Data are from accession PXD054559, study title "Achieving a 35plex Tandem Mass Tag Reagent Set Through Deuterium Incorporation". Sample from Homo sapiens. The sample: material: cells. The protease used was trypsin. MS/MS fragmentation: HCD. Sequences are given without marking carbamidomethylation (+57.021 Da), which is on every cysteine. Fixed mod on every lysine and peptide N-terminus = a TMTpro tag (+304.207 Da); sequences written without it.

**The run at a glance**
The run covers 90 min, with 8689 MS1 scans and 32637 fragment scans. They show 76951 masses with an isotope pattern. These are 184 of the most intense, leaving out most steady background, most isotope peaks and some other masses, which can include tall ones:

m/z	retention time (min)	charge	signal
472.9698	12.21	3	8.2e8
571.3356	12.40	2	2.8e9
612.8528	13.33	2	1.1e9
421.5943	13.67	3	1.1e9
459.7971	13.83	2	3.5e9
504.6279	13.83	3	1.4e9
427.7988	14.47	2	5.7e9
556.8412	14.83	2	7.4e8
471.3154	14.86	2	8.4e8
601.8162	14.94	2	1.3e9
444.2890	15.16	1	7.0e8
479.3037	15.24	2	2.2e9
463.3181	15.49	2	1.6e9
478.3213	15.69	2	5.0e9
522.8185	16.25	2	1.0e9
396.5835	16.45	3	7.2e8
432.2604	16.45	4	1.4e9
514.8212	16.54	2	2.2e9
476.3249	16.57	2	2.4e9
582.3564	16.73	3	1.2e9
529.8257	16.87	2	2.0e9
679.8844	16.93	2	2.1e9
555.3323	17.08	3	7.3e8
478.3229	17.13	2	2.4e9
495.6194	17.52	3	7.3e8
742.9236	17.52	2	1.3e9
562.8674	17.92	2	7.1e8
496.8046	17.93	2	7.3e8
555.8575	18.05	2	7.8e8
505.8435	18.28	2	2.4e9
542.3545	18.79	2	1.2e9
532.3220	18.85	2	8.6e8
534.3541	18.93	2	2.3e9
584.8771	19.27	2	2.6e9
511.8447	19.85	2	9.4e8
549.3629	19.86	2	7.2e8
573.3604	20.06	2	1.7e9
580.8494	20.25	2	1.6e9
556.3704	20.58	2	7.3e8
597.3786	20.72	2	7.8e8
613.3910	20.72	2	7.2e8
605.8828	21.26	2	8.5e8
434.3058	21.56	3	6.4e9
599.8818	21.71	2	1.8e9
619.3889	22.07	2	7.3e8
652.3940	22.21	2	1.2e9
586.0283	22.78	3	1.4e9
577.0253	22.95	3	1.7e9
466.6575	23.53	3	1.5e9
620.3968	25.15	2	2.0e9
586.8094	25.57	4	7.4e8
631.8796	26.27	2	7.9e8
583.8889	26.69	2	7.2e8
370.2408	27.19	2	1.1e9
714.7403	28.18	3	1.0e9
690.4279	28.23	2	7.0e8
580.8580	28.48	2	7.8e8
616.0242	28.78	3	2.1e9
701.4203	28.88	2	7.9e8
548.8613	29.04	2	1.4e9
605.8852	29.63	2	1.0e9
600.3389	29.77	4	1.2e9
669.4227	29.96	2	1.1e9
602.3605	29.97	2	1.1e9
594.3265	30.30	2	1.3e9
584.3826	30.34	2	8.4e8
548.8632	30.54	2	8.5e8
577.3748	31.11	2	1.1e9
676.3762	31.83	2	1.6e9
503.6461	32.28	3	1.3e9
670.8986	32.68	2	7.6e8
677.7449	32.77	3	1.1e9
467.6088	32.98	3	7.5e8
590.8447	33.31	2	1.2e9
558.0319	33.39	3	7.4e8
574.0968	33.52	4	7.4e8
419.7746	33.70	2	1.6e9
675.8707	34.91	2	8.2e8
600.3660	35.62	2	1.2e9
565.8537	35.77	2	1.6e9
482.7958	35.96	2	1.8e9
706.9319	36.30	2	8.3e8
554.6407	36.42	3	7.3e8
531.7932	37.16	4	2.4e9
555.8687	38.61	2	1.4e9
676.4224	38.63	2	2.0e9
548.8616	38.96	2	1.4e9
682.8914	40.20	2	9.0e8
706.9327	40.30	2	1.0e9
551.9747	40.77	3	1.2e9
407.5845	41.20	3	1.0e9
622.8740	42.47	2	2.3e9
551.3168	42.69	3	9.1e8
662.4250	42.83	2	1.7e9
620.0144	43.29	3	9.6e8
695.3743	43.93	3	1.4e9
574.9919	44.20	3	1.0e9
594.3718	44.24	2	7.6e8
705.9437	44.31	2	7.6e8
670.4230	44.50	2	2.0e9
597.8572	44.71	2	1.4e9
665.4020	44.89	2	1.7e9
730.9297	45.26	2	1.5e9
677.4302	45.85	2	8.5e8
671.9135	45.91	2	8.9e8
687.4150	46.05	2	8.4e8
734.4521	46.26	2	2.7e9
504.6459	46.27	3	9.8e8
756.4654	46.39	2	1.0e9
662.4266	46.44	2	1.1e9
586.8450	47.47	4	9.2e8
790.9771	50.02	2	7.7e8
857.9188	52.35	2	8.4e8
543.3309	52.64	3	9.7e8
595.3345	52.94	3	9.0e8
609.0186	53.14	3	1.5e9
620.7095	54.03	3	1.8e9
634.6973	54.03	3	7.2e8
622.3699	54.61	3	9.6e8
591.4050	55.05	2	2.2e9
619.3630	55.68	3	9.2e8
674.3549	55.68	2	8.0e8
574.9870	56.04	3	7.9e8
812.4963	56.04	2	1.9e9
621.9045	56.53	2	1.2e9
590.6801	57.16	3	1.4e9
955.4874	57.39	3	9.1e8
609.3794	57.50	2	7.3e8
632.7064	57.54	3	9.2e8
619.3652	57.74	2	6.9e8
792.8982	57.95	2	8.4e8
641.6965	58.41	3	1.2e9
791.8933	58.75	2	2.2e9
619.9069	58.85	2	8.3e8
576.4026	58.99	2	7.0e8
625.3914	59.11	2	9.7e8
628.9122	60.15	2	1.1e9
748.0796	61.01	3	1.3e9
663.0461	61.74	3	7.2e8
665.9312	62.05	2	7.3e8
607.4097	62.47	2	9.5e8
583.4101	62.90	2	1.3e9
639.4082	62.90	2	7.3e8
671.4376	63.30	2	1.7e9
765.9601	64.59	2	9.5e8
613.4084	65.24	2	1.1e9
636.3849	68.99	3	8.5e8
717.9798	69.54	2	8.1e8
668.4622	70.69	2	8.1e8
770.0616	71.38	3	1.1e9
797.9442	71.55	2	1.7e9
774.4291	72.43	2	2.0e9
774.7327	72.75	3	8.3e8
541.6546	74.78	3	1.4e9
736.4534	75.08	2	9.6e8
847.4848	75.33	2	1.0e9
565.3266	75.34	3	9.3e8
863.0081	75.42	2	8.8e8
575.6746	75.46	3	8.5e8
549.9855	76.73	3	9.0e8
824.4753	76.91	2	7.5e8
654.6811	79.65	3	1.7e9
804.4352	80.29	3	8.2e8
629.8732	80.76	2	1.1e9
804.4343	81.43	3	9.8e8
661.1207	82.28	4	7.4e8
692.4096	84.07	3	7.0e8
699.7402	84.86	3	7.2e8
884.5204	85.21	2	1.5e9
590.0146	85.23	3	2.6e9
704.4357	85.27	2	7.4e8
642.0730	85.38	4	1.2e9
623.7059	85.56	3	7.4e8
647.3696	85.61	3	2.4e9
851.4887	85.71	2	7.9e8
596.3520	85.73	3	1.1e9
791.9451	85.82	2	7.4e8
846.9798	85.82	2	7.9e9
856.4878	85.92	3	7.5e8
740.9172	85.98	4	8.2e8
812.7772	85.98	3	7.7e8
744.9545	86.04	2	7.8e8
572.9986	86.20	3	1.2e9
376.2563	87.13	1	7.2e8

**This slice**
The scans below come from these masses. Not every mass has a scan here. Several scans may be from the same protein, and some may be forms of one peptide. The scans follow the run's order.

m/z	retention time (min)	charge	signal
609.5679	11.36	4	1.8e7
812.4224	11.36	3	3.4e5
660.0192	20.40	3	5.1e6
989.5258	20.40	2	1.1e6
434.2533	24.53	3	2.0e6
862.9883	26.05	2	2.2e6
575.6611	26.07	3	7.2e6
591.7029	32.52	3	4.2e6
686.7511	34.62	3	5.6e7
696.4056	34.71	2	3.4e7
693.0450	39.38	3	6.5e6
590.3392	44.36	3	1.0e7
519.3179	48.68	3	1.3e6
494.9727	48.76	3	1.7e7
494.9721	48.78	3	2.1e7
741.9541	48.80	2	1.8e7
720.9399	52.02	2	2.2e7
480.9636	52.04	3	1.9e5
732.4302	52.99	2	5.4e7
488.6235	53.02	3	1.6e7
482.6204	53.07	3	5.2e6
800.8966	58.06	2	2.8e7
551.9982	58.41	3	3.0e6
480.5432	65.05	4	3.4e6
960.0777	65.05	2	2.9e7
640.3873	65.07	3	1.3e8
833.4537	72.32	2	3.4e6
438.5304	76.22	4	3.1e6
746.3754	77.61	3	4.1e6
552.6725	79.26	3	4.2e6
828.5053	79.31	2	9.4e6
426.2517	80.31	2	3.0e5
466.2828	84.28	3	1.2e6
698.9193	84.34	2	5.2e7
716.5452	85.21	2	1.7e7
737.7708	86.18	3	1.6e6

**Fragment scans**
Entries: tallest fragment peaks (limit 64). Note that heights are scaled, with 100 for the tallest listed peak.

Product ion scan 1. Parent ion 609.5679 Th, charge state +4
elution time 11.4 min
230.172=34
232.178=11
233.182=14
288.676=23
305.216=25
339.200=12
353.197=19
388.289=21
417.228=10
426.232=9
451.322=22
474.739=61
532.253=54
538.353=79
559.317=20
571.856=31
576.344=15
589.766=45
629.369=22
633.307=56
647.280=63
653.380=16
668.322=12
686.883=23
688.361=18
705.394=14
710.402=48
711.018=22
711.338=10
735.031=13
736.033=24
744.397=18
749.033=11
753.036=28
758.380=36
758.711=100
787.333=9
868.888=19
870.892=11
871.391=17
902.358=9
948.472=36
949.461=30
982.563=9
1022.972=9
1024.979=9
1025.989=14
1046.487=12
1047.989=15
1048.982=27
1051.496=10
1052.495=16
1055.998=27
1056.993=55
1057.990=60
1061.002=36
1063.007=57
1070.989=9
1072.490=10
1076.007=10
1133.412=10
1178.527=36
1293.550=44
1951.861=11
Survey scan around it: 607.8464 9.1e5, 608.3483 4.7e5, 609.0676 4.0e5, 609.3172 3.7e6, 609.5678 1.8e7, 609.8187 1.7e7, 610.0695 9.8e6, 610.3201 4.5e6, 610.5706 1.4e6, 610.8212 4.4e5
Identified fragments:
- 451.322: y1 +K
- 538.353: y2 +S
- 653.380: y3 +D
- 710.402: y4 +G
- 571.856: y5++ +K
- 629.369: y6++ +D
- 686.883: y7++ +D
- 744.397: y8++ +D
- 576.344: b2 +RD
- 288.676: b2++
- 353.197: b3++ +E
- 417.228: b4++ +Q
- 948.472: b5 +D
- 474.739: b5++
- 532.253: b6++ +D
- 1178.527: b7 +D
- 589.766: b7++
- 1293.550: b8 +D
- 647.280: b8++
- 949.461: b11++ +KGD
- 633.307: b11+++
- 559.317: b2-NH3
- 688.361: b3-NH3
- 305.216: intact tag
Leading candidate: RDEQDDDDKGDSK
Probability correct: 99%
Alternatives: none
Source protein: Golgi phosphoprotein 3 (GOLPH3, Q9H4A6)

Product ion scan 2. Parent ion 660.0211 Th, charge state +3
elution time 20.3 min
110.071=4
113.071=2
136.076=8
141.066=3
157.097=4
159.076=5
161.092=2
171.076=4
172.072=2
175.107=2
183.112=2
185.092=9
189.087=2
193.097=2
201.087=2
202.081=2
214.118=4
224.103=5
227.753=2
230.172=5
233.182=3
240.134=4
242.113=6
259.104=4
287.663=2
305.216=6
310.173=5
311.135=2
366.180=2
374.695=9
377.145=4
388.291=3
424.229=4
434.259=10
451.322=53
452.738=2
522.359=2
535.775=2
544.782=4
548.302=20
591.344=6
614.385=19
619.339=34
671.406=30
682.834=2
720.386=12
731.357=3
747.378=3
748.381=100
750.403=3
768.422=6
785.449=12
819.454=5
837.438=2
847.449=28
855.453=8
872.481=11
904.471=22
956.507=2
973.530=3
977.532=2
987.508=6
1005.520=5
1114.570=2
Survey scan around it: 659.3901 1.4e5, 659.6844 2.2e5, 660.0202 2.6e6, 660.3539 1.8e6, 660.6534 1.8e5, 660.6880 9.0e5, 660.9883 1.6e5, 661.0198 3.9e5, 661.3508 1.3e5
Identified fragments:
- 451.322: y1 +K
- 614.385: y2 +Y
- 671.406: y3 +G
- 785.449: y4 +N
- 872.481: y5 +S
- 973.530: y6 +T
- 434.259: b1 +E
- 548.302: b2 +N
- 619.339: b3 +A
- 748.381: b4 +E
- 847.449: b5 +V
- 904.471: b6 +G
- 1005.520: b7 +T
- 768.422: y4-NH3
- 855.453: y5-NH3
- 956.507: y6-NH3
- 1114.570: y8-NH3
- 731.357: b4-NH3
- 987.508: b7-H2O
- 591.344: a3
- 720.386: a4
- 819.454: a5
- 141.066: GT-H2O internal
- 157.097: VG internal
- 159.076: GT internal
- 161.092: TS-CO internal
- 171.076: TS-H2O internal
- 172.072: NG internal
- 189.087: TS internal
- 201.087: AE internal
- 202.081: SN internal
- 259.104: SNG internal
- 136.076: imm(Y)
- 305.216: intact tag
Leading candidate: ENAEVGTTSNGYK
Probability correct: 99%
Alternatives: none
Source protein: Desmocollin-2 (DSC2, Q02487)

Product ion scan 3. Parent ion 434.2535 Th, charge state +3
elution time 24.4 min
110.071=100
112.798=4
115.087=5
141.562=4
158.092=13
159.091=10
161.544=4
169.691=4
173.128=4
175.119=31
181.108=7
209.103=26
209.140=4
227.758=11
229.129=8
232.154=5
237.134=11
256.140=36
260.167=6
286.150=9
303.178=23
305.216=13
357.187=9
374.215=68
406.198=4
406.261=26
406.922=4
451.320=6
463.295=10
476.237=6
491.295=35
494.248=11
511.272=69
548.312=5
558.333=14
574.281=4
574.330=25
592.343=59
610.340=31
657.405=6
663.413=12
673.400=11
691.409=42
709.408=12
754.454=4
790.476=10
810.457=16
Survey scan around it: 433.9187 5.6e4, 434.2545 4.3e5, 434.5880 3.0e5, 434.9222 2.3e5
Identified fragments:
- 175.119: y1 +R
- 303.178: y3 +GA
- 374.215: y4 +A
- 511.272: y5 +H
- 256.140: y5++
- 610.340: y6 +V
- 709.408: y7 +V
- 810.457: y8 +T
- 491.295: b1 +W
- 592.343: b2 +T
- 691.409: b3 +V
- 790.476: b4 +V
- 158.092: y1-NH3
- 229.129: y2-NH3
- 286.150: y3-NH3
- 357.187: y4-NH3
- 494.248: y5-NH3
- 574.330: b2-H2O
- 673.400: b3-H2O
- 463.295: a1
- 663.413: a3
- 181.108: HA-CO internal
- 209.103: HA internal
- 209.140: VH-CO internal
- 237.134: VH internal
- 110.071: imm(H)
- 159.091: imm(W)
- 305.216: intact tag
Leading candidate: WTVVHAGAR
Probability correct: 99%
Alternatives: none
Source protein: UL16-binding protein 3 (ULBP3, Q9BZM4)

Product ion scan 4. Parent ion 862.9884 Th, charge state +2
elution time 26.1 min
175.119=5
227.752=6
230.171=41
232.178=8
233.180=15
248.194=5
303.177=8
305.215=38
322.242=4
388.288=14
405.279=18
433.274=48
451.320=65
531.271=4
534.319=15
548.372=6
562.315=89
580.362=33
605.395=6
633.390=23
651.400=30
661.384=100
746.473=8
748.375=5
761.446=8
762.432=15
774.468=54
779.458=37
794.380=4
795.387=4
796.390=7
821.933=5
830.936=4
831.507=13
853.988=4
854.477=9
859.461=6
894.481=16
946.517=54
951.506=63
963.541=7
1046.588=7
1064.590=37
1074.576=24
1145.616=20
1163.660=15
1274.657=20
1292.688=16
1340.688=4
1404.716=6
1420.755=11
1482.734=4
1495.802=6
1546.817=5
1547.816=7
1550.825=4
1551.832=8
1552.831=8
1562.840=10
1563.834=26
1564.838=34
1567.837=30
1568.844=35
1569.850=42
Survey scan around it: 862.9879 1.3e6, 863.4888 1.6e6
Identified fragments:
- 451.320: y1 +K
- 580.362: y2 +E
- 651.400: y3 +A
- 779.458: y4 +Q
- 894.481: y5 +D
- 951.506: y6 +G
- 1064.590: y7 +I
- 1163.660: y8 +V
- 433.274: b1 +Q
- 562.315: b2 +E
- 661.384: b3 +V
- 774.468: b4 +I
- 946.517: b6 +GD
- 1074.576: b7 +Q
- 1145.616: b8 +A
- 1274.657: b9 +E
- 761.446: y4-H2O
- 762.432: y4-NH3
- 1046.588: y7-H2O
- 405.279: a1
- 534.319: a2
- 633.390: a3
- 746.473: a4
- 853.988: precursor-H2O++
- 854.477: precursor-NH3++
- 305.215: intact tag
Leading candidate: QEVIGDQAEK
Probability correct: 99%
Alternatives: none
Source protein: Chromodomain-helicase-DNA-binding protein 8 (CHD8, Q9HCK8)

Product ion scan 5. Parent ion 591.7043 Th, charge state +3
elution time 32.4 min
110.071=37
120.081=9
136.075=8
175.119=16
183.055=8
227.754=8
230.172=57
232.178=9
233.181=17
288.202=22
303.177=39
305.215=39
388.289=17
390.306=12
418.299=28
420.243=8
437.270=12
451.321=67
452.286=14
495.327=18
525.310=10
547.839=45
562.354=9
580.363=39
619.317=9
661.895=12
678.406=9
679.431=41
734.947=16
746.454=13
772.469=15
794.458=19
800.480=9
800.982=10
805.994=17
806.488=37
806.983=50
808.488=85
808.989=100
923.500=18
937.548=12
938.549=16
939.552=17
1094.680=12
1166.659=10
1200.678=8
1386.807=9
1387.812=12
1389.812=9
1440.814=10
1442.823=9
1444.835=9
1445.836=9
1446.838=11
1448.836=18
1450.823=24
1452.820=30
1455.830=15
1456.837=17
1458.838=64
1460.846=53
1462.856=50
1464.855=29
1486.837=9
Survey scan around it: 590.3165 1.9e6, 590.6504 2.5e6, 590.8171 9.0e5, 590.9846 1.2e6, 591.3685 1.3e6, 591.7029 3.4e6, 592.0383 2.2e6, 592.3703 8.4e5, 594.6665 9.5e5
Identified fragments:
- 451.321: y1 +K
- 580.363: y2 +E
- 679.431: y3 +V
- 794.458: y4 +D
- 923.500: y5 +E
- 678.406: y6++ +K
- 418.299: b1 +L
- 1094.680: b4 +KED
- 547.839: b4++
- 661.895: b6++ +VE
- 562.354: y2-H2O
- 390.306: a1
- 305.215: intact tag
Leading candidate: LKEDVEK
Probability correct: 99%
Alternatives: none
Source protein: Chromodomain-helicase-DNA-binding protein 8 (CHD8, Q9HCK8) (or a close relative)

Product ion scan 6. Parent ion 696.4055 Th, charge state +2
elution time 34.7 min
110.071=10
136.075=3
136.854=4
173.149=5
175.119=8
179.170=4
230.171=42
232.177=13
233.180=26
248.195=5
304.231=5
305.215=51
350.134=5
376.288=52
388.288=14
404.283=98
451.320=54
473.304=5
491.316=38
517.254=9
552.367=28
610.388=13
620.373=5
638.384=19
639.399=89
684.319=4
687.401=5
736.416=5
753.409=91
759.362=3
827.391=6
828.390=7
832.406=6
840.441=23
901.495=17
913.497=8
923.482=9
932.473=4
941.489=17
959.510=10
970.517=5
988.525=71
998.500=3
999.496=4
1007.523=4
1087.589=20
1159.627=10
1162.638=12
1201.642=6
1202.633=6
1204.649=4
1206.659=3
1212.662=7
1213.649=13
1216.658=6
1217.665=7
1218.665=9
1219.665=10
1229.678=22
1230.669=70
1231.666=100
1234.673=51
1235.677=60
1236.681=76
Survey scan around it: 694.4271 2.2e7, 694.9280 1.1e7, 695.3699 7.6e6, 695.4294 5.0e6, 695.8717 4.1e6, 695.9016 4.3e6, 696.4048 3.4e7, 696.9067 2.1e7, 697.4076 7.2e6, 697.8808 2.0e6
Identified fragments:
- 451.320: y1 +K
- 552.367: y2 +T
- 639.399: y3 +S
- 901.495: y5 +FD
- 988.525: y6 +S
- 404.283: b1 +V
- 491.316: b2 +S
- 638.384: b3 +F
- 753.409: b4 +D
- 840.441: b5 +S
- 941.489: b6 +T
- 736.416: y4-H2O
- 970.517: y6-H2O
- 473.304: b2-H2O
- 620.373: b3-H2O
- 923.482: b6-H2O
- 376.288: a1
- 610.388: a3
- 913.497: a6
- 687.401: precursor-H2O++
- 350.134: SFD internal
- 305.215: intact tag
Leading candidate: VSFDSTK
Probability correct: 99%
Alternatives: none
Source protein: A-kinase anchor protein 17A (AKAP17A, Q02040)

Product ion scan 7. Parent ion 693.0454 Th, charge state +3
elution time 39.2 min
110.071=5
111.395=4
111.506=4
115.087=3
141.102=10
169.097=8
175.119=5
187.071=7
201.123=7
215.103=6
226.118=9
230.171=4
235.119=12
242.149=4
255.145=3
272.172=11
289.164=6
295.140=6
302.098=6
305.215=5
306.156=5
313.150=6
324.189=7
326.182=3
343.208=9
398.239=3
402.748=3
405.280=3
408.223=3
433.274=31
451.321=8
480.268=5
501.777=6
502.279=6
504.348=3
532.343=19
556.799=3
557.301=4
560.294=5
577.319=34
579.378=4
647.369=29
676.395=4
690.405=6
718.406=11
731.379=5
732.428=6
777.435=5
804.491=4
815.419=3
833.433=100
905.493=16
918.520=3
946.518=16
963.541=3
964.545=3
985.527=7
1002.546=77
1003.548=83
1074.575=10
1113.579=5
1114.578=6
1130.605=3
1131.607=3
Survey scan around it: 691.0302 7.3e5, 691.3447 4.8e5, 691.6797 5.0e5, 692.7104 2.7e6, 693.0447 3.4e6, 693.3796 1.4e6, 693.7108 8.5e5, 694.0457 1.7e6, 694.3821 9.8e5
Identified fragments:
- 175.119: y1 +R
- 272.172: y2 +P
- 343.208: y3 +A
- 480.268: y4 +H
- 577.319: y5 +P
- 289.164: y5++
- 690.405: y6 +L
- 777.435: y7 +S
- 905.493: y9 +AG
- 1002.546: y10 +P
- 501.777: y10++
- 1130.605: y11 +Q
- 433.274: b1 +Q
- 532.343: b2 +V
- 647.369: b3 +D
- 718.406: b4 +A
- 833.433: b5 +D
- 946.518: b6 +L
- 1074.575: b7 +Q
- 255.145: y2-NH3
- 326.182: y3-NH3
- 560.294: y5-NH3
- 985.527: y10-NH3
- 1113.579: y11-NH3
- 556.799: y11-H2O++
- 815.419: b5-H2O
- 405.280: a1
- 504.348: a2
- 918.520: a6
- 141.102: PA-CO internal
- 169.097: PA internal
- 187.071: DA internal
- 201.123: SL internal
- 215.103: VD internal
- 226.118: QP internal
- 235.119: PH internal
- 242.149: LQ internal
- 302.098: DAD internal
- 306.156: PHA internal
- 313.150: PAGS internal
- 110.071: imm(H)
- 305.215: intact tag
- 502.279: y10++ isotope
- 557.301: y11-H2O++ isotope
- 1003.548: y10 isotope
- 1114.578: y11-NH3 isotope
- 1131.607: y11 isotope
Leading candidate: QVDADLQPAGSLPHAPR at M+1
Probability correct: 99%
Alternatives: none
Source protein: Chromosome transmission fidelity protein 18 homolog (CHTF18, Q8WVB6)

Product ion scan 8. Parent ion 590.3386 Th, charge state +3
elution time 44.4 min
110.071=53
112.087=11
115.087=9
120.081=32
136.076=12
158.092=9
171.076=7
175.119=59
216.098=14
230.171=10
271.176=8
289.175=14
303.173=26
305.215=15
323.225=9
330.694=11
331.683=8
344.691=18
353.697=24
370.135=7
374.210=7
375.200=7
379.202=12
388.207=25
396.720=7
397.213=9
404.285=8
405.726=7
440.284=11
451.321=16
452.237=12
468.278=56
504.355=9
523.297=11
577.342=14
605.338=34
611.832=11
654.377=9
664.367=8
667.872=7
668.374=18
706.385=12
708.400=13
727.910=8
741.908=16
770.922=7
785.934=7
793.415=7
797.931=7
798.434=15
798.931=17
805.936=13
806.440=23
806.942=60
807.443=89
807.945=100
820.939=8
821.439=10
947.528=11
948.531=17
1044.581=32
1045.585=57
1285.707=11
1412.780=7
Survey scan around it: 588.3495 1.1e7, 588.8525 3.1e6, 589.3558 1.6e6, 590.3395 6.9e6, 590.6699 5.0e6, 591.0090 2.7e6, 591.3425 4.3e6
Identified fragments:
- 175.119: y1 +R
- 947.528: y8
- 1044.581: y9 +P
- 468.278: b1 +Y
- 667.872: b9++
- 158.092: y1-NH3
- 271.176: y2-NH3
- 708.400: b3-NH3
- 440.284: a1
- 112.087: imm(R-NH3)
- 120.081: imm(F)
- 136.076: imm(Y)
- 305.215: intact tag
Leading candidate: YTRPPNTSLFIR
Probability correct: 90%
Alternatives: none
Source protein: Serine/arginine-rich splicing factor 12 (SRSF12, Q8WXF0)

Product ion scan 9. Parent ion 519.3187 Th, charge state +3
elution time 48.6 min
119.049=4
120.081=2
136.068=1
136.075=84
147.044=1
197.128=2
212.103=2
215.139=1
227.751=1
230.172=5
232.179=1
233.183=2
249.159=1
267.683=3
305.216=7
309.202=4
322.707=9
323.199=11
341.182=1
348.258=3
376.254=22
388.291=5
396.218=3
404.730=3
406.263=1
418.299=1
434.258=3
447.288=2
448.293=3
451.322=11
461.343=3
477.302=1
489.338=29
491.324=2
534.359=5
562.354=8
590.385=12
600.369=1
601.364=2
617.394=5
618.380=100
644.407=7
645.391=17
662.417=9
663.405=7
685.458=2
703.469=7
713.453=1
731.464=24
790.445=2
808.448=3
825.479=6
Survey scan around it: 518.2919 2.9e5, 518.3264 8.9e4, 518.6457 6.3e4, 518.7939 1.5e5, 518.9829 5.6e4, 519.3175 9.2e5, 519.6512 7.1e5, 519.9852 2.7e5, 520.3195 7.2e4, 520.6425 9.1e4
Identified fragments:
- 451.322: y1 +K
- 534.359: y2 +T[-18.0106]
- 267.683: y2++
- 662.417: y3 +Q
- 825.479: y4 +Y
- 376.254: b1 +A
- 489.338: b2 +L
- 618.380: b3 +E
- 731.464: b4 +I
- 644.407: y3-H2O
- 645.391: y3-NH3
- 322.707: y3-H2O++
- 323.199: y3-NH3++
- 808.448: y4-NH3
- 404.730: y4-NH3++
- 600.369: b3-H2O
- 713.453: b4-H2O
- 348.258: a1
- 461.343: a2
- 590.385: a3
- 703.469: a4
- 212.103: QT[-18.0106] internal
- 136.075: imm(Y)
- 305.216: intact tag
Leading candidate: ALEIYQT[-18.0106]K
Probability correct: 90%
Alternatives: none
Source protein: Kinesin light chain 1 (KLC1, Q07866)

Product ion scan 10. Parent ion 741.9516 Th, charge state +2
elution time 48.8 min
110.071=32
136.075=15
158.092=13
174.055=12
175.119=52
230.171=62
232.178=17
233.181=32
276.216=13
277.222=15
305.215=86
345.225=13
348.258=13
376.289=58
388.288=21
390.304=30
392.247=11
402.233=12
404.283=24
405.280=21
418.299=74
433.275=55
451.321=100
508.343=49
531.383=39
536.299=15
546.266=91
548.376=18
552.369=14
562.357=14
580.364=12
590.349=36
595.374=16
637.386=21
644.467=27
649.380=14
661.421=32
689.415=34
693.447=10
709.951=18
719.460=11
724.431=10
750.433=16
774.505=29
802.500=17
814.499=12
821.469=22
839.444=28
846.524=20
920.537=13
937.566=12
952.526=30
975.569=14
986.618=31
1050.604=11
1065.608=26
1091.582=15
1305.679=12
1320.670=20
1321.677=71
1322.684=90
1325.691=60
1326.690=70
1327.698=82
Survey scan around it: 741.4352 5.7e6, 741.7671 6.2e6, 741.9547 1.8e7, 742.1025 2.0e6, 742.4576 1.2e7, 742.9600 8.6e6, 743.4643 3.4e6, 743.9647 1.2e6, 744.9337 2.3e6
Identified fragments:
- 451.321: y1 +K
- 508.343: y2 +G
- 637.386: y3 +E
- 839.444: y5 +SD
- 952.526: y6 +L
- 1065.608: y7 +I
- 418.299: b1 +I
- 531.383: b2 +I
- 644.467: b3 +L
- 846.524: b5 +SD
- 975.569: b6 +E
- 390.304: a1
- 305.215: intact tag
Leading candidate: IILSDEGK
Probability correct: 99%
Alternatives: none
Source protein: Transcriptional enhancer factor TEF-3 (TEAD4, Q15561) (or a close relative)

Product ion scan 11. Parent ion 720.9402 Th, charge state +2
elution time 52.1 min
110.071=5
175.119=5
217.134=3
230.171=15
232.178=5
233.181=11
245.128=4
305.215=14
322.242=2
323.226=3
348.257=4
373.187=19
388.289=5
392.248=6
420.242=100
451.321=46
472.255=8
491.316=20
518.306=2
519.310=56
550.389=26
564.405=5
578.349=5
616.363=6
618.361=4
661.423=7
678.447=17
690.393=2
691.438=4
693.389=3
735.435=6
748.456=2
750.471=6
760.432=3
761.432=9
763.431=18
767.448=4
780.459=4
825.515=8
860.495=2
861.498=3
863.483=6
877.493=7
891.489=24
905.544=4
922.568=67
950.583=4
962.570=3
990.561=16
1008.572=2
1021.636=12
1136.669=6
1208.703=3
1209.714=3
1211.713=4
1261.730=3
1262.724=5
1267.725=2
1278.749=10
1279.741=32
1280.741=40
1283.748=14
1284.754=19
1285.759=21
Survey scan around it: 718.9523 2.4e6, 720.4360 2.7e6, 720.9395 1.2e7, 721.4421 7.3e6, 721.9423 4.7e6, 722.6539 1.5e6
Identified fragments:
- 451.321: y1 +K
- 550.389: y2 +V
- 678.447: y3 +Q
- 825.515: y4 +F
- 922.568: y5 +P
- 1021.636: y6 +V
- 420.242: b1 +D
- 519.310: b2 +V
- 616.363: b3 +P
- 763.431: b4 +F
- 891.489: b5 +Q
- 990.561: b6 +V
- 661.423: y3-NH3
- 905.544: y5-NH3
- 392.248: a1
- 491.316: a2
- 735.435: a4
- 962.570: a6
- 217.134: PF-CO internal
- 245.128: PF internal
- 373.187: PFQ internal
- 472.255: VPFQ internal
- 305.215: intact tag
Leading candidate: DVPFQVK
Probability correct: 99%
Alternatives: none
Source protein: E3 SUMO-protein ligase ZNF451 (ZNF451, Q9Y4E5)

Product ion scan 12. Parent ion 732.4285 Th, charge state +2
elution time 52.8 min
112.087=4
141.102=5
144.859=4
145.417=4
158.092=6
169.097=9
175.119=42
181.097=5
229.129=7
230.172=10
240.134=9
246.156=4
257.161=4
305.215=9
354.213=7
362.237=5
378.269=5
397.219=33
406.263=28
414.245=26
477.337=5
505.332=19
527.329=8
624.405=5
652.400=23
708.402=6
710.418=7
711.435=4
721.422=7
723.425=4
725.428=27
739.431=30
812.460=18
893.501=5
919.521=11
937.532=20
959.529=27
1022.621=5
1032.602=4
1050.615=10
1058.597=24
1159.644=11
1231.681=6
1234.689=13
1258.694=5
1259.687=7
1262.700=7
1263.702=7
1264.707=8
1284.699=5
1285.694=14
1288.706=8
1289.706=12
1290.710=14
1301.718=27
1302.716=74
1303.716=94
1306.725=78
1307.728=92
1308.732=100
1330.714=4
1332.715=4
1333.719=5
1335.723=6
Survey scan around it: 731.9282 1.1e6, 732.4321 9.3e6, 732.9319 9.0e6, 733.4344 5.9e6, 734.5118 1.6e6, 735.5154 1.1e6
Identified fragments:
- 175.119: y1 +R
- 246.156: y2 +A
- 414.245: y4 +PA
- 527.329: y5 +L
- 725.428: y7 +PT
- 812.460: y8 +S
- 959.529: y9 +F
- 1058.597: y10 +V
- 406.263: b1 +T
- 505.332: b2 +V
- 652.400: b3 +F
- 739.431: b4 +S
- 937.532: b6 +PT
- 1050.615: b7 +L
- 158.092: y1-NH3
- 229.129: y2-NH3
- 397.219: y4-NH3
- 708.402: y7-NH3
- 354.213: y7-H2O++
- 721.422: b4-H2O
- 919.521: b6-H2O
- 1032.602: b7-H2O
- 378.269: a1
- 477.337: a2
- 624.405: a3
- 711.435: a4
- 1022.621: a7
- 723.425: precursor-H2O++
- 240.134: PAA internal
- 112.087: imm(R-NH3)
- 305.215: intact tag
Leading candidate: TVFSPTLPAAR
Probability correct: 99%
Alternatives: none
Source protein: Zinc finger CCCH-type antiviral protein 1 (ZC3HAV1, Q7Z2W4)

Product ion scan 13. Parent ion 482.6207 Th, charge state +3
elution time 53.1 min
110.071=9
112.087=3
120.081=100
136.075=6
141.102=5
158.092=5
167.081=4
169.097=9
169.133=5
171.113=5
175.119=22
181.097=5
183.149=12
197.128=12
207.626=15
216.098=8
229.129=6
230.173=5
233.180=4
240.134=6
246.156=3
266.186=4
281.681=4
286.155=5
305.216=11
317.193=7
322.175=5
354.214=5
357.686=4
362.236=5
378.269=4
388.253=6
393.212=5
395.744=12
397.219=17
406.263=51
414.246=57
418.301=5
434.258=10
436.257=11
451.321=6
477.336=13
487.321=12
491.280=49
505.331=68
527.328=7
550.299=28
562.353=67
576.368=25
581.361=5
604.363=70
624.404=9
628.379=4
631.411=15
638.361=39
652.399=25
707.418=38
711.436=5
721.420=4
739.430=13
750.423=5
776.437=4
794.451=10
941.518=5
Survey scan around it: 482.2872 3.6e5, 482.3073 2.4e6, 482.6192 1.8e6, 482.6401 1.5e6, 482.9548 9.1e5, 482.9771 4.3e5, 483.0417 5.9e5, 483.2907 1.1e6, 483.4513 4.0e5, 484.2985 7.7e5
Relative to scan 12, this peptide measures about 18.00 Da lighter. Recurring here: scan 12's b1, b2, b3, b4, y1, y2, y4 and y5. Moved by the same mass: that scan's y7 to 707.418, y8 to 794.451, y9 to 941.518.
Identified fragments:
- 175.119: y1 +R
- 246.156: y2 +A
- 317.193: y3 +A
- 414.246: y4 +P
- 207.626: y4++
- 527.328: y5 +L
- 707.418: y7 +PT[-18.0106]
- 354.214: y7++
- 794.451: y8 +S
- 941.518: y9 +F
- 406.263: b1 +T
- 505.331: b2 +V
- 652.399: b3 +F
- 739.430: b4 +S
- 158.092: y1-NH3
- 229.129: y2-NH3
- 397.219: y4-NH3
- 776.437: y8-H2O
- 487.321: b2-H2O
- 721.420: b4-H2O
- 378.269: a1
- 477.336: a2
- 624.404: a3
- 711.436: a4
- 141.102: PA-CO internal
- 169.097: PA internal
- 169.133: T[-18.0106]L-CO internal
- 181.097: PT[-18.0106] internal
- 197.128: T[-18.0106]L internal
- 240.134: PAA internal
- 112.087: imm(R-NH3)
- 120.081: imm(F)
- 305.216: intact tag
Leading candidate: TVFSPT[-18.0106]LPAAR
Probability correct: 75%
Alternatives: something unlisted (confidence 25%)
Source protein: Zinc finger CCCH-type antiviral protein 1 (ZC3HAV1, Q7Z2W4), if the peptide is right

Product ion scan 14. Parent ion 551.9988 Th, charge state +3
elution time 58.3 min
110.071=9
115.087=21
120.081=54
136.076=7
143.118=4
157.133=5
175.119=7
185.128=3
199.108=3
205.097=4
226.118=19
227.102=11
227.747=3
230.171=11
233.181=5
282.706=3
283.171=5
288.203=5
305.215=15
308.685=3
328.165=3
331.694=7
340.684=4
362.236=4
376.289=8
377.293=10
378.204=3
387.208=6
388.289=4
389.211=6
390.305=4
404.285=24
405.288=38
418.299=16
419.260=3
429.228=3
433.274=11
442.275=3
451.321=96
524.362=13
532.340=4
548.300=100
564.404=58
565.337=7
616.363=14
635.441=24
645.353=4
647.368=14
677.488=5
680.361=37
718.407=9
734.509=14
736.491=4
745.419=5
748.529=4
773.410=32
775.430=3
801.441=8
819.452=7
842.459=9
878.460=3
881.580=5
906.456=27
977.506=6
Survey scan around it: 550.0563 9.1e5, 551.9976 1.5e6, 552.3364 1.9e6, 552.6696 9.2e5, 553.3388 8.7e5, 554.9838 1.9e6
Identified fragments:
- 451.321: y1 +K
- 564.404: y2 +L
- 282.706: y2++
- 635.441: y3 +A
- 748.529: y4 +I
- 418.299: b1 +I
- 565.337: b2 +M[+15.9949]
- 680.361: b3 +D
- 906.456: b5 +PE
- 616.363: b3-CH4SO
- 842.459: b5-CH4SO
- 390.305: a1
- 878.460: a5
- 305.215: intact tag
Leading candidate: IM[+15.9949]DPEIALK
Probability correct: 99%
Alternatives: none
Source protein: Cleavage stimulation factor subunit 2 tau variant (CSTF2T, Q9H0L4)

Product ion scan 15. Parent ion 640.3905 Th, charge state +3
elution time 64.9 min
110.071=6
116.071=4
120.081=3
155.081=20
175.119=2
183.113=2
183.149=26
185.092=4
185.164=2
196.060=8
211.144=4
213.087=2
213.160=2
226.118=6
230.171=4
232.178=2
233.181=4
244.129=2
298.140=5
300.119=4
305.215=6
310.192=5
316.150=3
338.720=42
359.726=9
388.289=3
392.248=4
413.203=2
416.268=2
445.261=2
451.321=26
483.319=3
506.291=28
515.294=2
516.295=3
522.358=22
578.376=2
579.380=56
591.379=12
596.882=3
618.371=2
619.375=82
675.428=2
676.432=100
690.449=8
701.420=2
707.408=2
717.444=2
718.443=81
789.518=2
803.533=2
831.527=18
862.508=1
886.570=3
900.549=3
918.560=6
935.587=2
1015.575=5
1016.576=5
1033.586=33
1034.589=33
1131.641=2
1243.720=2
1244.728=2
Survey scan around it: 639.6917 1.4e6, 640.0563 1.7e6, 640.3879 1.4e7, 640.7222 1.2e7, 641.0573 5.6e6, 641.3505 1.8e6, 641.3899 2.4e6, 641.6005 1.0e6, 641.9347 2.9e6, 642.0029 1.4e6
Identified fragments:
- 451.321: y1 +K
- 522.358: y2 +A
- 579.380: y3 +G
- 676.432: y4 +P
- 338.720: y4++
- 789.518: y5 +I
- 886.570: y6 +P
- 392.248: b1 +S
- 506.291: b2 +N
- 619.375: b3 +L
- 718.443: b4 +V
- 831.527: b5 +I
- 918.560: b6 +S
- 1033.586: b7 +D
- 1243.720: b9 +PI
- 701.420: b4-NH3
- 900.549: b6-H2O
- 1015.575: b7-H2O
- 591.379: a3
- 690.449: a4
- 803.533: a5
- 155.081: PG internal
- 183.149: PI-CO internal
- 185.092: DP-CO internal
- 185.164: LV-CO internal
- 211.144: PI internal
- 213.087: DP internal
- 213.160: LV internal
- 226.118: PGA internal
- 298.140: ISD-H2O internal
- 300.119: SDP internal
- 316.150: ISD internal
- 413.203: ISDP internal
- 305.215: intact tag
- 1016.576: b7-H2O isotope
- 1034.589: b7 isotope
- 1244.728: b9 isotope
Leading candidate: SNLVISDPIPGAK
Probability correct: 99%
Alternatives: none
Source protein: BAR/IMD domain-containing adapter protein 2 (BAIAP2, Q9UQB8)

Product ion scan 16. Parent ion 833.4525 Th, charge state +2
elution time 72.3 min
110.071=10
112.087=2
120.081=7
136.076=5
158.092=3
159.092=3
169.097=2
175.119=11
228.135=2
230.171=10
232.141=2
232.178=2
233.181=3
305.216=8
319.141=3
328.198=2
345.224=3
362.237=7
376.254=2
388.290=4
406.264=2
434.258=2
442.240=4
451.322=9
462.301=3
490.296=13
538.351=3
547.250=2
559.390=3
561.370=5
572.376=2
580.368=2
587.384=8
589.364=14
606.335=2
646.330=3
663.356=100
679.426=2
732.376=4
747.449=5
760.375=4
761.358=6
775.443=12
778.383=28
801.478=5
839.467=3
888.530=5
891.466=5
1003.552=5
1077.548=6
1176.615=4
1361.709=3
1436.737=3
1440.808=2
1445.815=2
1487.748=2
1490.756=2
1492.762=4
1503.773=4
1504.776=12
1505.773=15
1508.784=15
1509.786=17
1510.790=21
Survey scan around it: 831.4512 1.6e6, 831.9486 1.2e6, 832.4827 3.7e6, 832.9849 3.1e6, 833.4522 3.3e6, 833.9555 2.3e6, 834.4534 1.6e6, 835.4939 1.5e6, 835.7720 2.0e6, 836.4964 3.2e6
Identified fragments:
- 175.119: y1 +R
- 232.141: y2 +G
- 345.224: y3 +L
- 606.335: y5 +FN
- 663.356: y6 +G
- 778.383: y7 +N[+0.9840]
- 891.466: y8 +I
- 1077.548: y9 +W
- 1176.615: y10 +V
- 362.237: b1 +G
- 490.296: b2 +Q
- 589.364: b3 +V
- 775.443: b4 +W
- 888.530: b5 +I
- 1003.552: b6 +N[+0.9840]
- 158.092: y1-NH3
- 328.198: y3-NH3
- 442.240: y4-NH3
- 646.330: y6-NH3
- 761.358: y7-NH3
- 462.301: a2
- 561.370: a3
- 747.449: a4
- 228.135: QV internal
- 319.141: GFN internal
- 112.087: imm(R-NH3)
- 120.081: imm(F)
- 159.092: imm(W)
- 305.216: intact tag
Leading candidate: GQVWIN[+0.9840]GFNLGR
Probability correct: 99%
Alternatives: none
Source protein: Beta-galactosidase (GLB1, P16278) (or a close relative)

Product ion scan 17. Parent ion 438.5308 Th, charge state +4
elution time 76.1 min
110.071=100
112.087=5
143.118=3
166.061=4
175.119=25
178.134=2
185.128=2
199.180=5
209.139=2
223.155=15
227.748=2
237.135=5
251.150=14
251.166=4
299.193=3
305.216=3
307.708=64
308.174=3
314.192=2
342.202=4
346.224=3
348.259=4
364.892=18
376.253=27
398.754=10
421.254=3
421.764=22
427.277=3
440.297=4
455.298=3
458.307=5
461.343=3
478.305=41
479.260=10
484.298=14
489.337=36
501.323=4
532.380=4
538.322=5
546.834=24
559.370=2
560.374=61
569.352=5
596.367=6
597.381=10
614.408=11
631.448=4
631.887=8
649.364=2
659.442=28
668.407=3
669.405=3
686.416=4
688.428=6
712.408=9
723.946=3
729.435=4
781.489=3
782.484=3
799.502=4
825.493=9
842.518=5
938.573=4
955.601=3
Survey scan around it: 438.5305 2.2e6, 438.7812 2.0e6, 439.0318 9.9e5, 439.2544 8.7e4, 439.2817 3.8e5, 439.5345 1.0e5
Identified fragments:
- 175.119: y1 +R
- 501.323: y4 +GLR
- 251.166: y4++
- 614.408: y5 +L
- 307.708: y5++
- 729.435: y6 +D
- 842.518: y7 +L
- 421.764: y7++
- 955.601: y8 +L
- 478.305: y8++
- 546.834: y9++ +H
- 364.892: y9+++
- 596.367: y10++ +V
- 631.887: y11++ +A
- 688.428: y12++ +L
- 376.253: b1 +A
- 489.337: b2 +L
- 560.374: b3 +A
- 659.442: b4 +V
- 398.754: b5++ +H
- 455.298: b6++ +L
- 569.352: b8++ +LD
- 314.192: y2-NH3
- 427.277: y3-NH3
- 484.298: y4-NH3
- 597.381: y5-NH3
- 299.193: y5-NH3++
- 712.408: y6-NH3
- 825.493: y7-NH3
- 938.573: y8-NH3
- 538.322: y9-NH3++
- 348.259: a1
- 461.343: a2
- 532.380: a3
- 631.448: a4
- 185.128: LA internal
- 209.139: VH-CO internal
- 223.155: HL-CO internal
- 237.135: VH internal
- 251.150: HL internal
- 308.174: AVH internal
- 342.202: LLD internal
- 421.254: LAVH internal
- 440.297: LGLR internal
- 479.260: HLLD internal
- 110.071: imm(H)
- 112.087: imm(R-NH3)
- 305.216: intact tag
Leading candidate: ALAVHLLDLGLRR
Probability correct: 99%
Alternatives: none
Source protein: Dynein axonemal assembly factor 5 (DNAAF5, Q86Y56)

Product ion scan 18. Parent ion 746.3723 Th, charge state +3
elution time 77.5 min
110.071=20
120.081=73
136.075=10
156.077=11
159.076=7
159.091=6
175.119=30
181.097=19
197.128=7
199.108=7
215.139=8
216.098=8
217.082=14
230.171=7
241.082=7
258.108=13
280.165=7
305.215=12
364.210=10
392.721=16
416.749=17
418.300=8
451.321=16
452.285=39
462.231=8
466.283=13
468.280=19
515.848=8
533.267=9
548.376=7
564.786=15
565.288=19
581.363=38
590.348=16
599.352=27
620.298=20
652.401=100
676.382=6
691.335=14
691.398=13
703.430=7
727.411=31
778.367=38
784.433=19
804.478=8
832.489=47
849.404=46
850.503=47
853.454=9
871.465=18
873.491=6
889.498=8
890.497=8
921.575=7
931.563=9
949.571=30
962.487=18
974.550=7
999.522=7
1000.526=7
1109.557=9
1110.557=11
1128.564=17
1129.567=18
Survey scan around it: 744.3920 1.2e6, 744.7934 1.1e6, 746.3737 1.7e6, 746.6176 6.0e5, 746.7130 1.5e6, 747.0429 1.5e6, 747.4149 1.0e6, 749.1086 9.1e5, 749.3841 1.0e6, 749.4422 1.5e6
Identified fragments:
- 175.119: y1 +R
- 462.231: y4 +SAE
- 533.267: y5 +A
- 620.298: y6 +S
- 691.335: y7 +A
- 778.367: y8 +S
- 849.404: y9 +A
- 962.487: y10 +L
- 1109.557: y11 +F
- 452.285: b1 +F
- 599.352: b2 +F
- 727.411: b3 +Q
- 784.433: b4 +G
- 871.465: b5 +S
- 999.522: b6 +Q
- 1128.564: b7 +E
- 853.454: b5-H2O
- 1110.557: b7-H2O
- 120.081: imm(F)
- 305.215: intact tag
- 1000.526: b6 isotope
- 1129.567: b7 isotope
Leading candidate: FFQGSQEFLASASASAER
Probability correct: 90%
Alternatives: none
Source protein: Zinc finger CCCH-type antiviral protein 1 (ZC3HAV1, Q7Z2W4)

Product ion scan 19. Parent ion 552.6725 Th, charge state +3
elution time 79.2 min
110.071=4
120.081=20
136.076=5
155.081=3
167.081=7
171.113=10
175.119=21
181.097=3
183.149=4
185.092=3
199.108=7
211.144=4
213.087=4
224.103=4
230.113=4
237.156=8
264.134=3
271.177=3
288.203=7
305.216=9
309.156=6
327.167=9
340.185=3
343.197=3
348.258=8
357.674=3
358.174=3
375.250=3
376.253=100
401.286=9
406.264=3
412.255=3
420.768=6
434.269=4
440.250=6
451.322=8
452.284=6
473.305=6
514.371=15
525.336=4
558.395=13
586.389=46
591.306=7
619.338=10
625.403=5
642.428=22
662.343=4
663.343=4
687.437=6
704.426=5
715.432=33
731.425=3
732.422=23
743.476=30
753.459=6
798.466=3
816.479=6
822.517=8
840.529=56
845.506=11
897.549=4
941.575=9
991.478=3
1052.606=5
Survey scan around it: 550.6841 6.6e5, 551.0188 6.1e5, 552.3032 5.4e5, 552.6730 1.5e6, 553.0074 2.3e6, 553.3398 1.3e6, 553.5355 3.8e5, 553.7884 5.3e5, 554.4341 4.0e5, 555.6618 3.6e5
Identified fragments:
- 175.119: y1 +R
- 288.203: y2 +L
- 401.286: y3 +L
- 514.371: y4 +L
- 642.428: y5 +Q
- 743.476: y6 +T
- 840.529: y7 +P
- 420.768: y7++
- 941.575: y8 +T
- 376.253: b1 +A
- 473.305: b2 +P
- 586.389: b3 +L
- 715.432: b4 +E
- 816.479: b5 +T
- 271.177: y2-NH3
- 625.403: y5-NH3
- 822.517: y7-H2O
- 412.255: y7-NH3++
- 1052.606: y9-H2O
- 798.466: b5-H2O
- 348.258: a1
- 558.395: a3
- 687.437: a4
- 171.113: TP-CO internal
- 181.097: TP-H2O internal
- 183.149: PL-CO internal
- 199.108: TP internal
- 211.144: PL internal
- 230.113: TQ internal
- 309.156: PTQ-H2O internal
- 327.167: PTQ internal
- 340.185: PLE internal
- 343.197: TQL internal
- 440.250: PTQL internal
- 305.216: intact tag
Leading candidate: APLETPTQLLLR
Probability correct: 99%
Alternatives: none
Source protein: Pleckstrin homology domain-containing family H member 3 (PLEKHH3, Q7Z736)

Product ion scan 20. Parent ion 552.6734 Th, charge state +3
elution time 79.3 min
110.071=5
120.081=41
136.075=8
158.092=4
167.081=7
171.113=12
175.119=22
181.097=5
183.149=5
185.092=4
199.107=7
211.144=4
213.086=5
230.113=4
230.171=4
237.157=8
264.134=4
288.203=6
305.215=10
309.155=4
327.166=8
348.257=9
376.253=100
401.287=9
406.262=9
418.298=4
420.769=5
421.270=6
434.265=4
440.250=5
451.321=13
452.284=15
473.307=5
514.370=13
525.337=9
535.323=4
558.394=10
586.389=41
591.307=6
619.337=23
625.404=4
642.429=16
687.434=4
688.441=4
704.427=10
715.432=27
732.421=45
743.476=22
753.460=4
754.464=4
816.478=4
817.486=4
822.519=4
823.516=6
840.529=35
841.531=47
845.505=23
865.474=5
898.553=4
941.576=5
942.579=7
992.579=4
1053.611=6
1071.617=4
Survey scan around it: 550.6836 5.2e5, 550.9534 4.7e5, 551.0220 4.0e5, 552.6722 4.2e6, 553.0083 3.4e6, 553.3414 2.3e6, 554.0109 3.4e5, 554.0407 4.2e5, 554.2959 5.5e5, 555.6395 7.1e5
Same precursor as scan 19 and at about the same time. The peaks in common include scan 19's y2, y3, y4, y5, y6, y7, y7++ and y8.
Identified fragments:
- 175.119: y1 +R
- 288.203: y2 +L
- 401.287: y3 +L
- 514.370: y4 +L
- 642.429: y5 +Q
- 743.476: y6 +T
- 840.529: y7 +P
- 420.769: y7++
- 941.576: y8 +T
- 376.253: b1 +A
- 473.307: b2 +P
- 586.389: b3 +L
- 715.432: b4 +E
- 816.478: b5 +T
- 158.092: y1-NH3
- 625.404: y5-NH3
- 822.519: y7-H2O
- 348.257: a1
- 558.394: a3
- 687.434: a4
- 171.113: TP-CO internal
- 181.097: TP-H2O internal
- 183.149: PL-CO internal
- 199.107: TP internal
- 211.144: PL internal
- 230.113: TQ internal
- 309.155: PTQ-H2O internal
- 327.166: PTQ internal
- 440.250: PTQL internal
- 305.215: intact tag
- 817.486: b5 isotope
Leading candidate: APLETPTQLLLR
Probability correct: 99%
Alternatives: none
Source protein: Pleckstrin homology domain-containing family H member 3 (PLEKHH3, Q7Z736)

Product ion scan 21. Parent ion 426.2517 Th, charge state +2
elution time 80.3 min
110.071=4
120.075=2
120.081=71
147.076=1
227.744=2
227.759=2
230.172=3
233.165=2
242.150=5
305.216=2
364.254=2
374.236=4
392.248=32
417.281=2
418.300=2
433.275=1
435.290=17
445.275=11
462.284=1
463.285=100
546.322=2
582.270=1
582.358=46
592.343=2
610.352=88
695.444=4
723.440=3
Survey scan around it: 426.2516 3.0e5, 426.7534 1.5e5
Identified fragments: no assignments
Leading candidate: no peptide assigned

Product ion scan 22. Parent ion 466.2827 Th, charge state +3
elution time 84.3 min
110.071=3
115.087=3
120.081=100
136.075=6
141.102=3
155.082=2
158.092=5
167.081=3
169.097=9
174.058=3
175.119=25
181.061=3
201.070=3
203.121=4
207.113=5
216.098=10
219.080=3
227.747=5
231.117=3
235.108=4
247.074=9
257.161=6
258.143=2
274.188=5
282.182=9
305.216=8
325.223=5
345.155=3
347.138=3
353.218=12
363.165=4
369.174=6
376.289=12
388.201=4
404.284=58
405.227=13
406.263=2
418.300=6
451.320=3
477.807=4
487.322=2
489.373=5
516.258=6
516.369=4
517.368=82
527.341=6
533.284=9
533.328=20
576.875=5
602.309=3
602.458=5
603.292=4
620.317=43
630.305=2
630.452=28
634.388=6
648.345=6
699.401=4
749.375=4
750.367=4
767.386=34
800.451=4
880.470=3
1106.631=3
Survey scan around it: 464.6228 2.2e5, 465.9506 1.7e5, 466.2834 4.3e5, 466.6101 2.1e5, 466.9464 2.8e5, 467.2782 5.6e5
Identified fragments:
- 175.119: y1 +R
- 274.188: y2 +V
- 405.227: y3 +M
- 203.121: y3++
- 533.284: y4 +Q
- 620.317: y5 +S
- 767.386: y6 +F
- 880.470: y7 +I
- 404.284: b1 +V
- 517.368: b2 +L
- 630.452: b3 +I
- 158.092: y1-NH3
- 257.161: y2-NH3
- 388.201: y3-NH3
- 516.258: y4-NH3
- 602.309: y5-H2O
- 603.292: y5-NH3
- 749.375: y6-H2O
- 750.367: y6-NH3
- 1106.631: b7-NH3
- 376.289: a1
- 489.373: a2
- 602.458: a3
- 207.113: FS-CO internal
- 216.098: SQ internal
- 231.117: MV internal
- 235.108: FS internal
- 345.155: FSQ-H2O internal
- 347.138: SQM internal
- 363.165: FSQ internal
- 120.081: imm(F)
- 305.216: intact tag
Leading candidate: VLIFSQMVR
Probability correct: 99%
Alternatives: none
Source protein: Chromodomain-helicase-DNA-binding protein 8 (CHD8, Q9HCK8) (or a close relative)

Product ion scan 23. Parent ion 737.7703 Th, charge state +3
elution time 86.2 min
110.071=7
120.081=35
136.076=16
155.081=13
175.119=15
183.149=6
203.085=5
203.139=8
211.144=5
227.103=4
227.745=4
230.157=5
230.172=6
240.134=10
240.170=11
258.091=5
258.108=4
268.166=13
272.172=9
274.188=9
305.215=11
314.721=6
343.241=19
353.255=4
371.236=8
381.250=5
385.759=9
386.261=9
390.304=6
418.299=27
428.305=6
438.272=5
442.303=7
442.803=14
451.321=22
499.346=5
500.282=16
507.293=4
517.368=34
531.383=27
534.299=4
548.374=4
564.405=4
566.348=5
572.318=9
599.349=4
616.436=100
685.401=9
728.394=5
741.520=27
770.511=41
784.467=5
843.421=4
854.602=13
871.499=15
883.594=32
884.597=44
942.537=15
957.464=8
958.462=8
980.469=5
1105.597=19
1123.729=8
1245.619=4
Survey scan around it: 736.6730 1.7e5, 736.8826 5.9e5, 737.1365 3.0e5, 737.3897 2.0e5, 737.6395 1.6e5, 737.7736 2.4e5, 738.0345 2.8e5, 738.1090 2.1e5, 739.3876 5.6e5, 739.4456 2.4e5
Identified fragments:
- 175.119: y1 +R
- 274.188: y2 +V
- 500.282: y4 +PE
- 599.349: y5 +V
- 728.394: y6 +E
- 843.421: y7 +D
- 957.464: y8 +N
- 418.299: b1 +L
- 531.383: b2 +I
- 741.520: b4 +PL
- 854.602: b5 +L
- 390.304: a1
- 305.215: intact tag
- 958.462: y8 isotope
Leading candidate: LIPLLLSSLNDEVPEVR
Probability correct: 99%
Alternatives: none
Source protein: Dynein axonemal assembly factor 5 (DNAAF5, Q86Y56)

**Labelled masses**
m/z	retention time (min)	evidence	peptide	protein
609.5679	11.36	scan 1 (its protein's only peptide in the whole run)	RDEQDDDDKGDSK	GOLPH3 (rests on one peptide)
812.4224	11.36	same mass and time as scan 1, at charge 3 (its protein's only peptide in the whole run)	RDEQDDDDKGDSK	GOLPH3 (rests on one peptide)
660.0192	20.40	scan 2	ENAEVGTTSNGYK	DSC2
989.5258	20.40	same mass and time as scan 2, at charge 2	ENAEVGTTSNGYK	DSC2
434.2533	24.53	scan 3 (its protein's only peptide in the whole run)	WTVVHAGAR	ULBP3 (rests on one peptide)
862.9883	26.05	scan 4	QEVIGDQAEK	CHD8
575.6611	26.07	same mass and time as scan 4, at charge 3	QEVIGDQAEK	CHD8
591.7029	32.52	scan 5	LKEDVEK	CHD8 (or a close relative)
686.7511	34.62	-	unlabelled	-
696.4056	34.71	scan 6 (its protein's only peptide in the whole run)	VSFDSTK	AKAP17A (rests on one peptide)
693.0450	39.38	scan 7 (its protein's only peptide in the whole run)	QVDADLQPAGSLPHAPR at M+1	CHTF18 (rests on one peptide)
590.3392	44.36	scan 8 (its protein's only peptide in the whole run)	YTRPPNTSLFIR	SRSF12 (rests on one peptide)
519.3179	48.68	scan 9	ALEIYQT[-18.0106]K	KLC1
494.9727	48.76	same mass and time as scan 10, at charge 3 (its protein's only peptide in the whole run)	IILSDEGK	TEAD4 (or a close relative) (rests on one peptide)
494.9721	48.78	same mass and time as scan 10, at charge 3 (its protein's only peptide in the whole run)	IILSDEGK	TEAD4 (or a close relative) (rests on one peptide)
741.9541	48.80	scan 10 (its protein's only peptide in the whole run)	IILSDEGK	TEAD4 (or a close relative) (rests on one peptide)
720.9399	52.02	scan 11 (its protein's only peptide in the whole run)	DVPFQVK	ZNF451 (rests on one peptide)
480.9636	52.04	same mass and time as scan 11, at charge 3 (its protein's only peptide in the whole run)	DVPFQVK	ZNF451 (rests on one peptide)
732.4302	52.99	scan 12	TVFSPTLPAAR	ZC3HAV1
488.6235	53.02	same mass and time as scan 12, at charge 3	TVFSPTLPAAR	ZC3HAV1
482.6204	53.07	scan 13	TVFSPT[-18.0106]LPAAR (uncertain)	ZC3HAV1, if the peptide is right
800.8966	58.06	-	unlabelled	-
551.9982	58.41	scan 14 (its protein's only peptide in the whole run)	IM[+15.9949]DPEIALK	CSTF2T (rests on one peptide)
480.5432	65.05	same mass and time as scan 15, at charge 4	SNLVISDPIPGAK	BAIAP2
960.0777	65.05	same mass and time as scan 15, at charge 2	SNLVISDPIPGAK	BAIAP2
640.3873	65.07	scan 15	SNLVISDPIPGAK	BAIAP2
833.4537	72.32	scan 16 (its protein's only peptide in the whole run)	GQVWIN[+0.9840]GFNLGR	GLB1 (or a close relative) (rests on one peptide)
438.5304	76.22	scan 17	ALAVHLLDLGLRR	DNAAF5
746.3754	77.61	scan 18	FFQGSQEFLASASASAER	ZC3HAV1
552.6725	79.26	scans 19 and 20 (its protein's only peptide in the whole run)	APLETPTQLLLR	PLEKHH3 (rests on one peptide)
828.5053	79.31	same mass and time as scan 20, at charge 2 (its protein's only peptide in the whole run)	APLETPTQLLLR	PLEKHH3 (rests on one peptide)
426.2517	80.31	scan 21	unlabelled	-
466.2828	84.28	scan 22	VLIFSQMVR	CHD8 (or a close relative)
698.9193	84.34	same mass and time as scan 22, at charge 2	VLIFSQMVR	CHD8 (or a close relative)
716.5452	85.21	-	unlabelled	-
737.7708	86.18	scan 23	LIPLLLSSLNDEVPEVR	DNAAF5

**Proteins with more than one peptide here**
- Scans 4, 5 and 22: 3 peptides of Chromodomain-helicase-DNA-binding protein 8 (CHD8, Q9HCK8). These scans cover residues 1033-1039, 1152-1160 and 1589-1598 of its 2581 residues. 2 of the peptides could also come from a close relative.
- Scans 12 and 18: 2 peptides of Zinc finger CCCH-type antiviral protein 1 (ZC3HAV1, Q7Z2W4). These scans cover residues 253-270 and 375-385 of its 902 residues. Scan 13 may belong here too.
- Scans 17 and 23: 2 peptides of Dynein axonemal assembly factor 5 (DNAAF5, Q86Y56). These scans cover residues 94-106 and 286-302 of its 855 residues.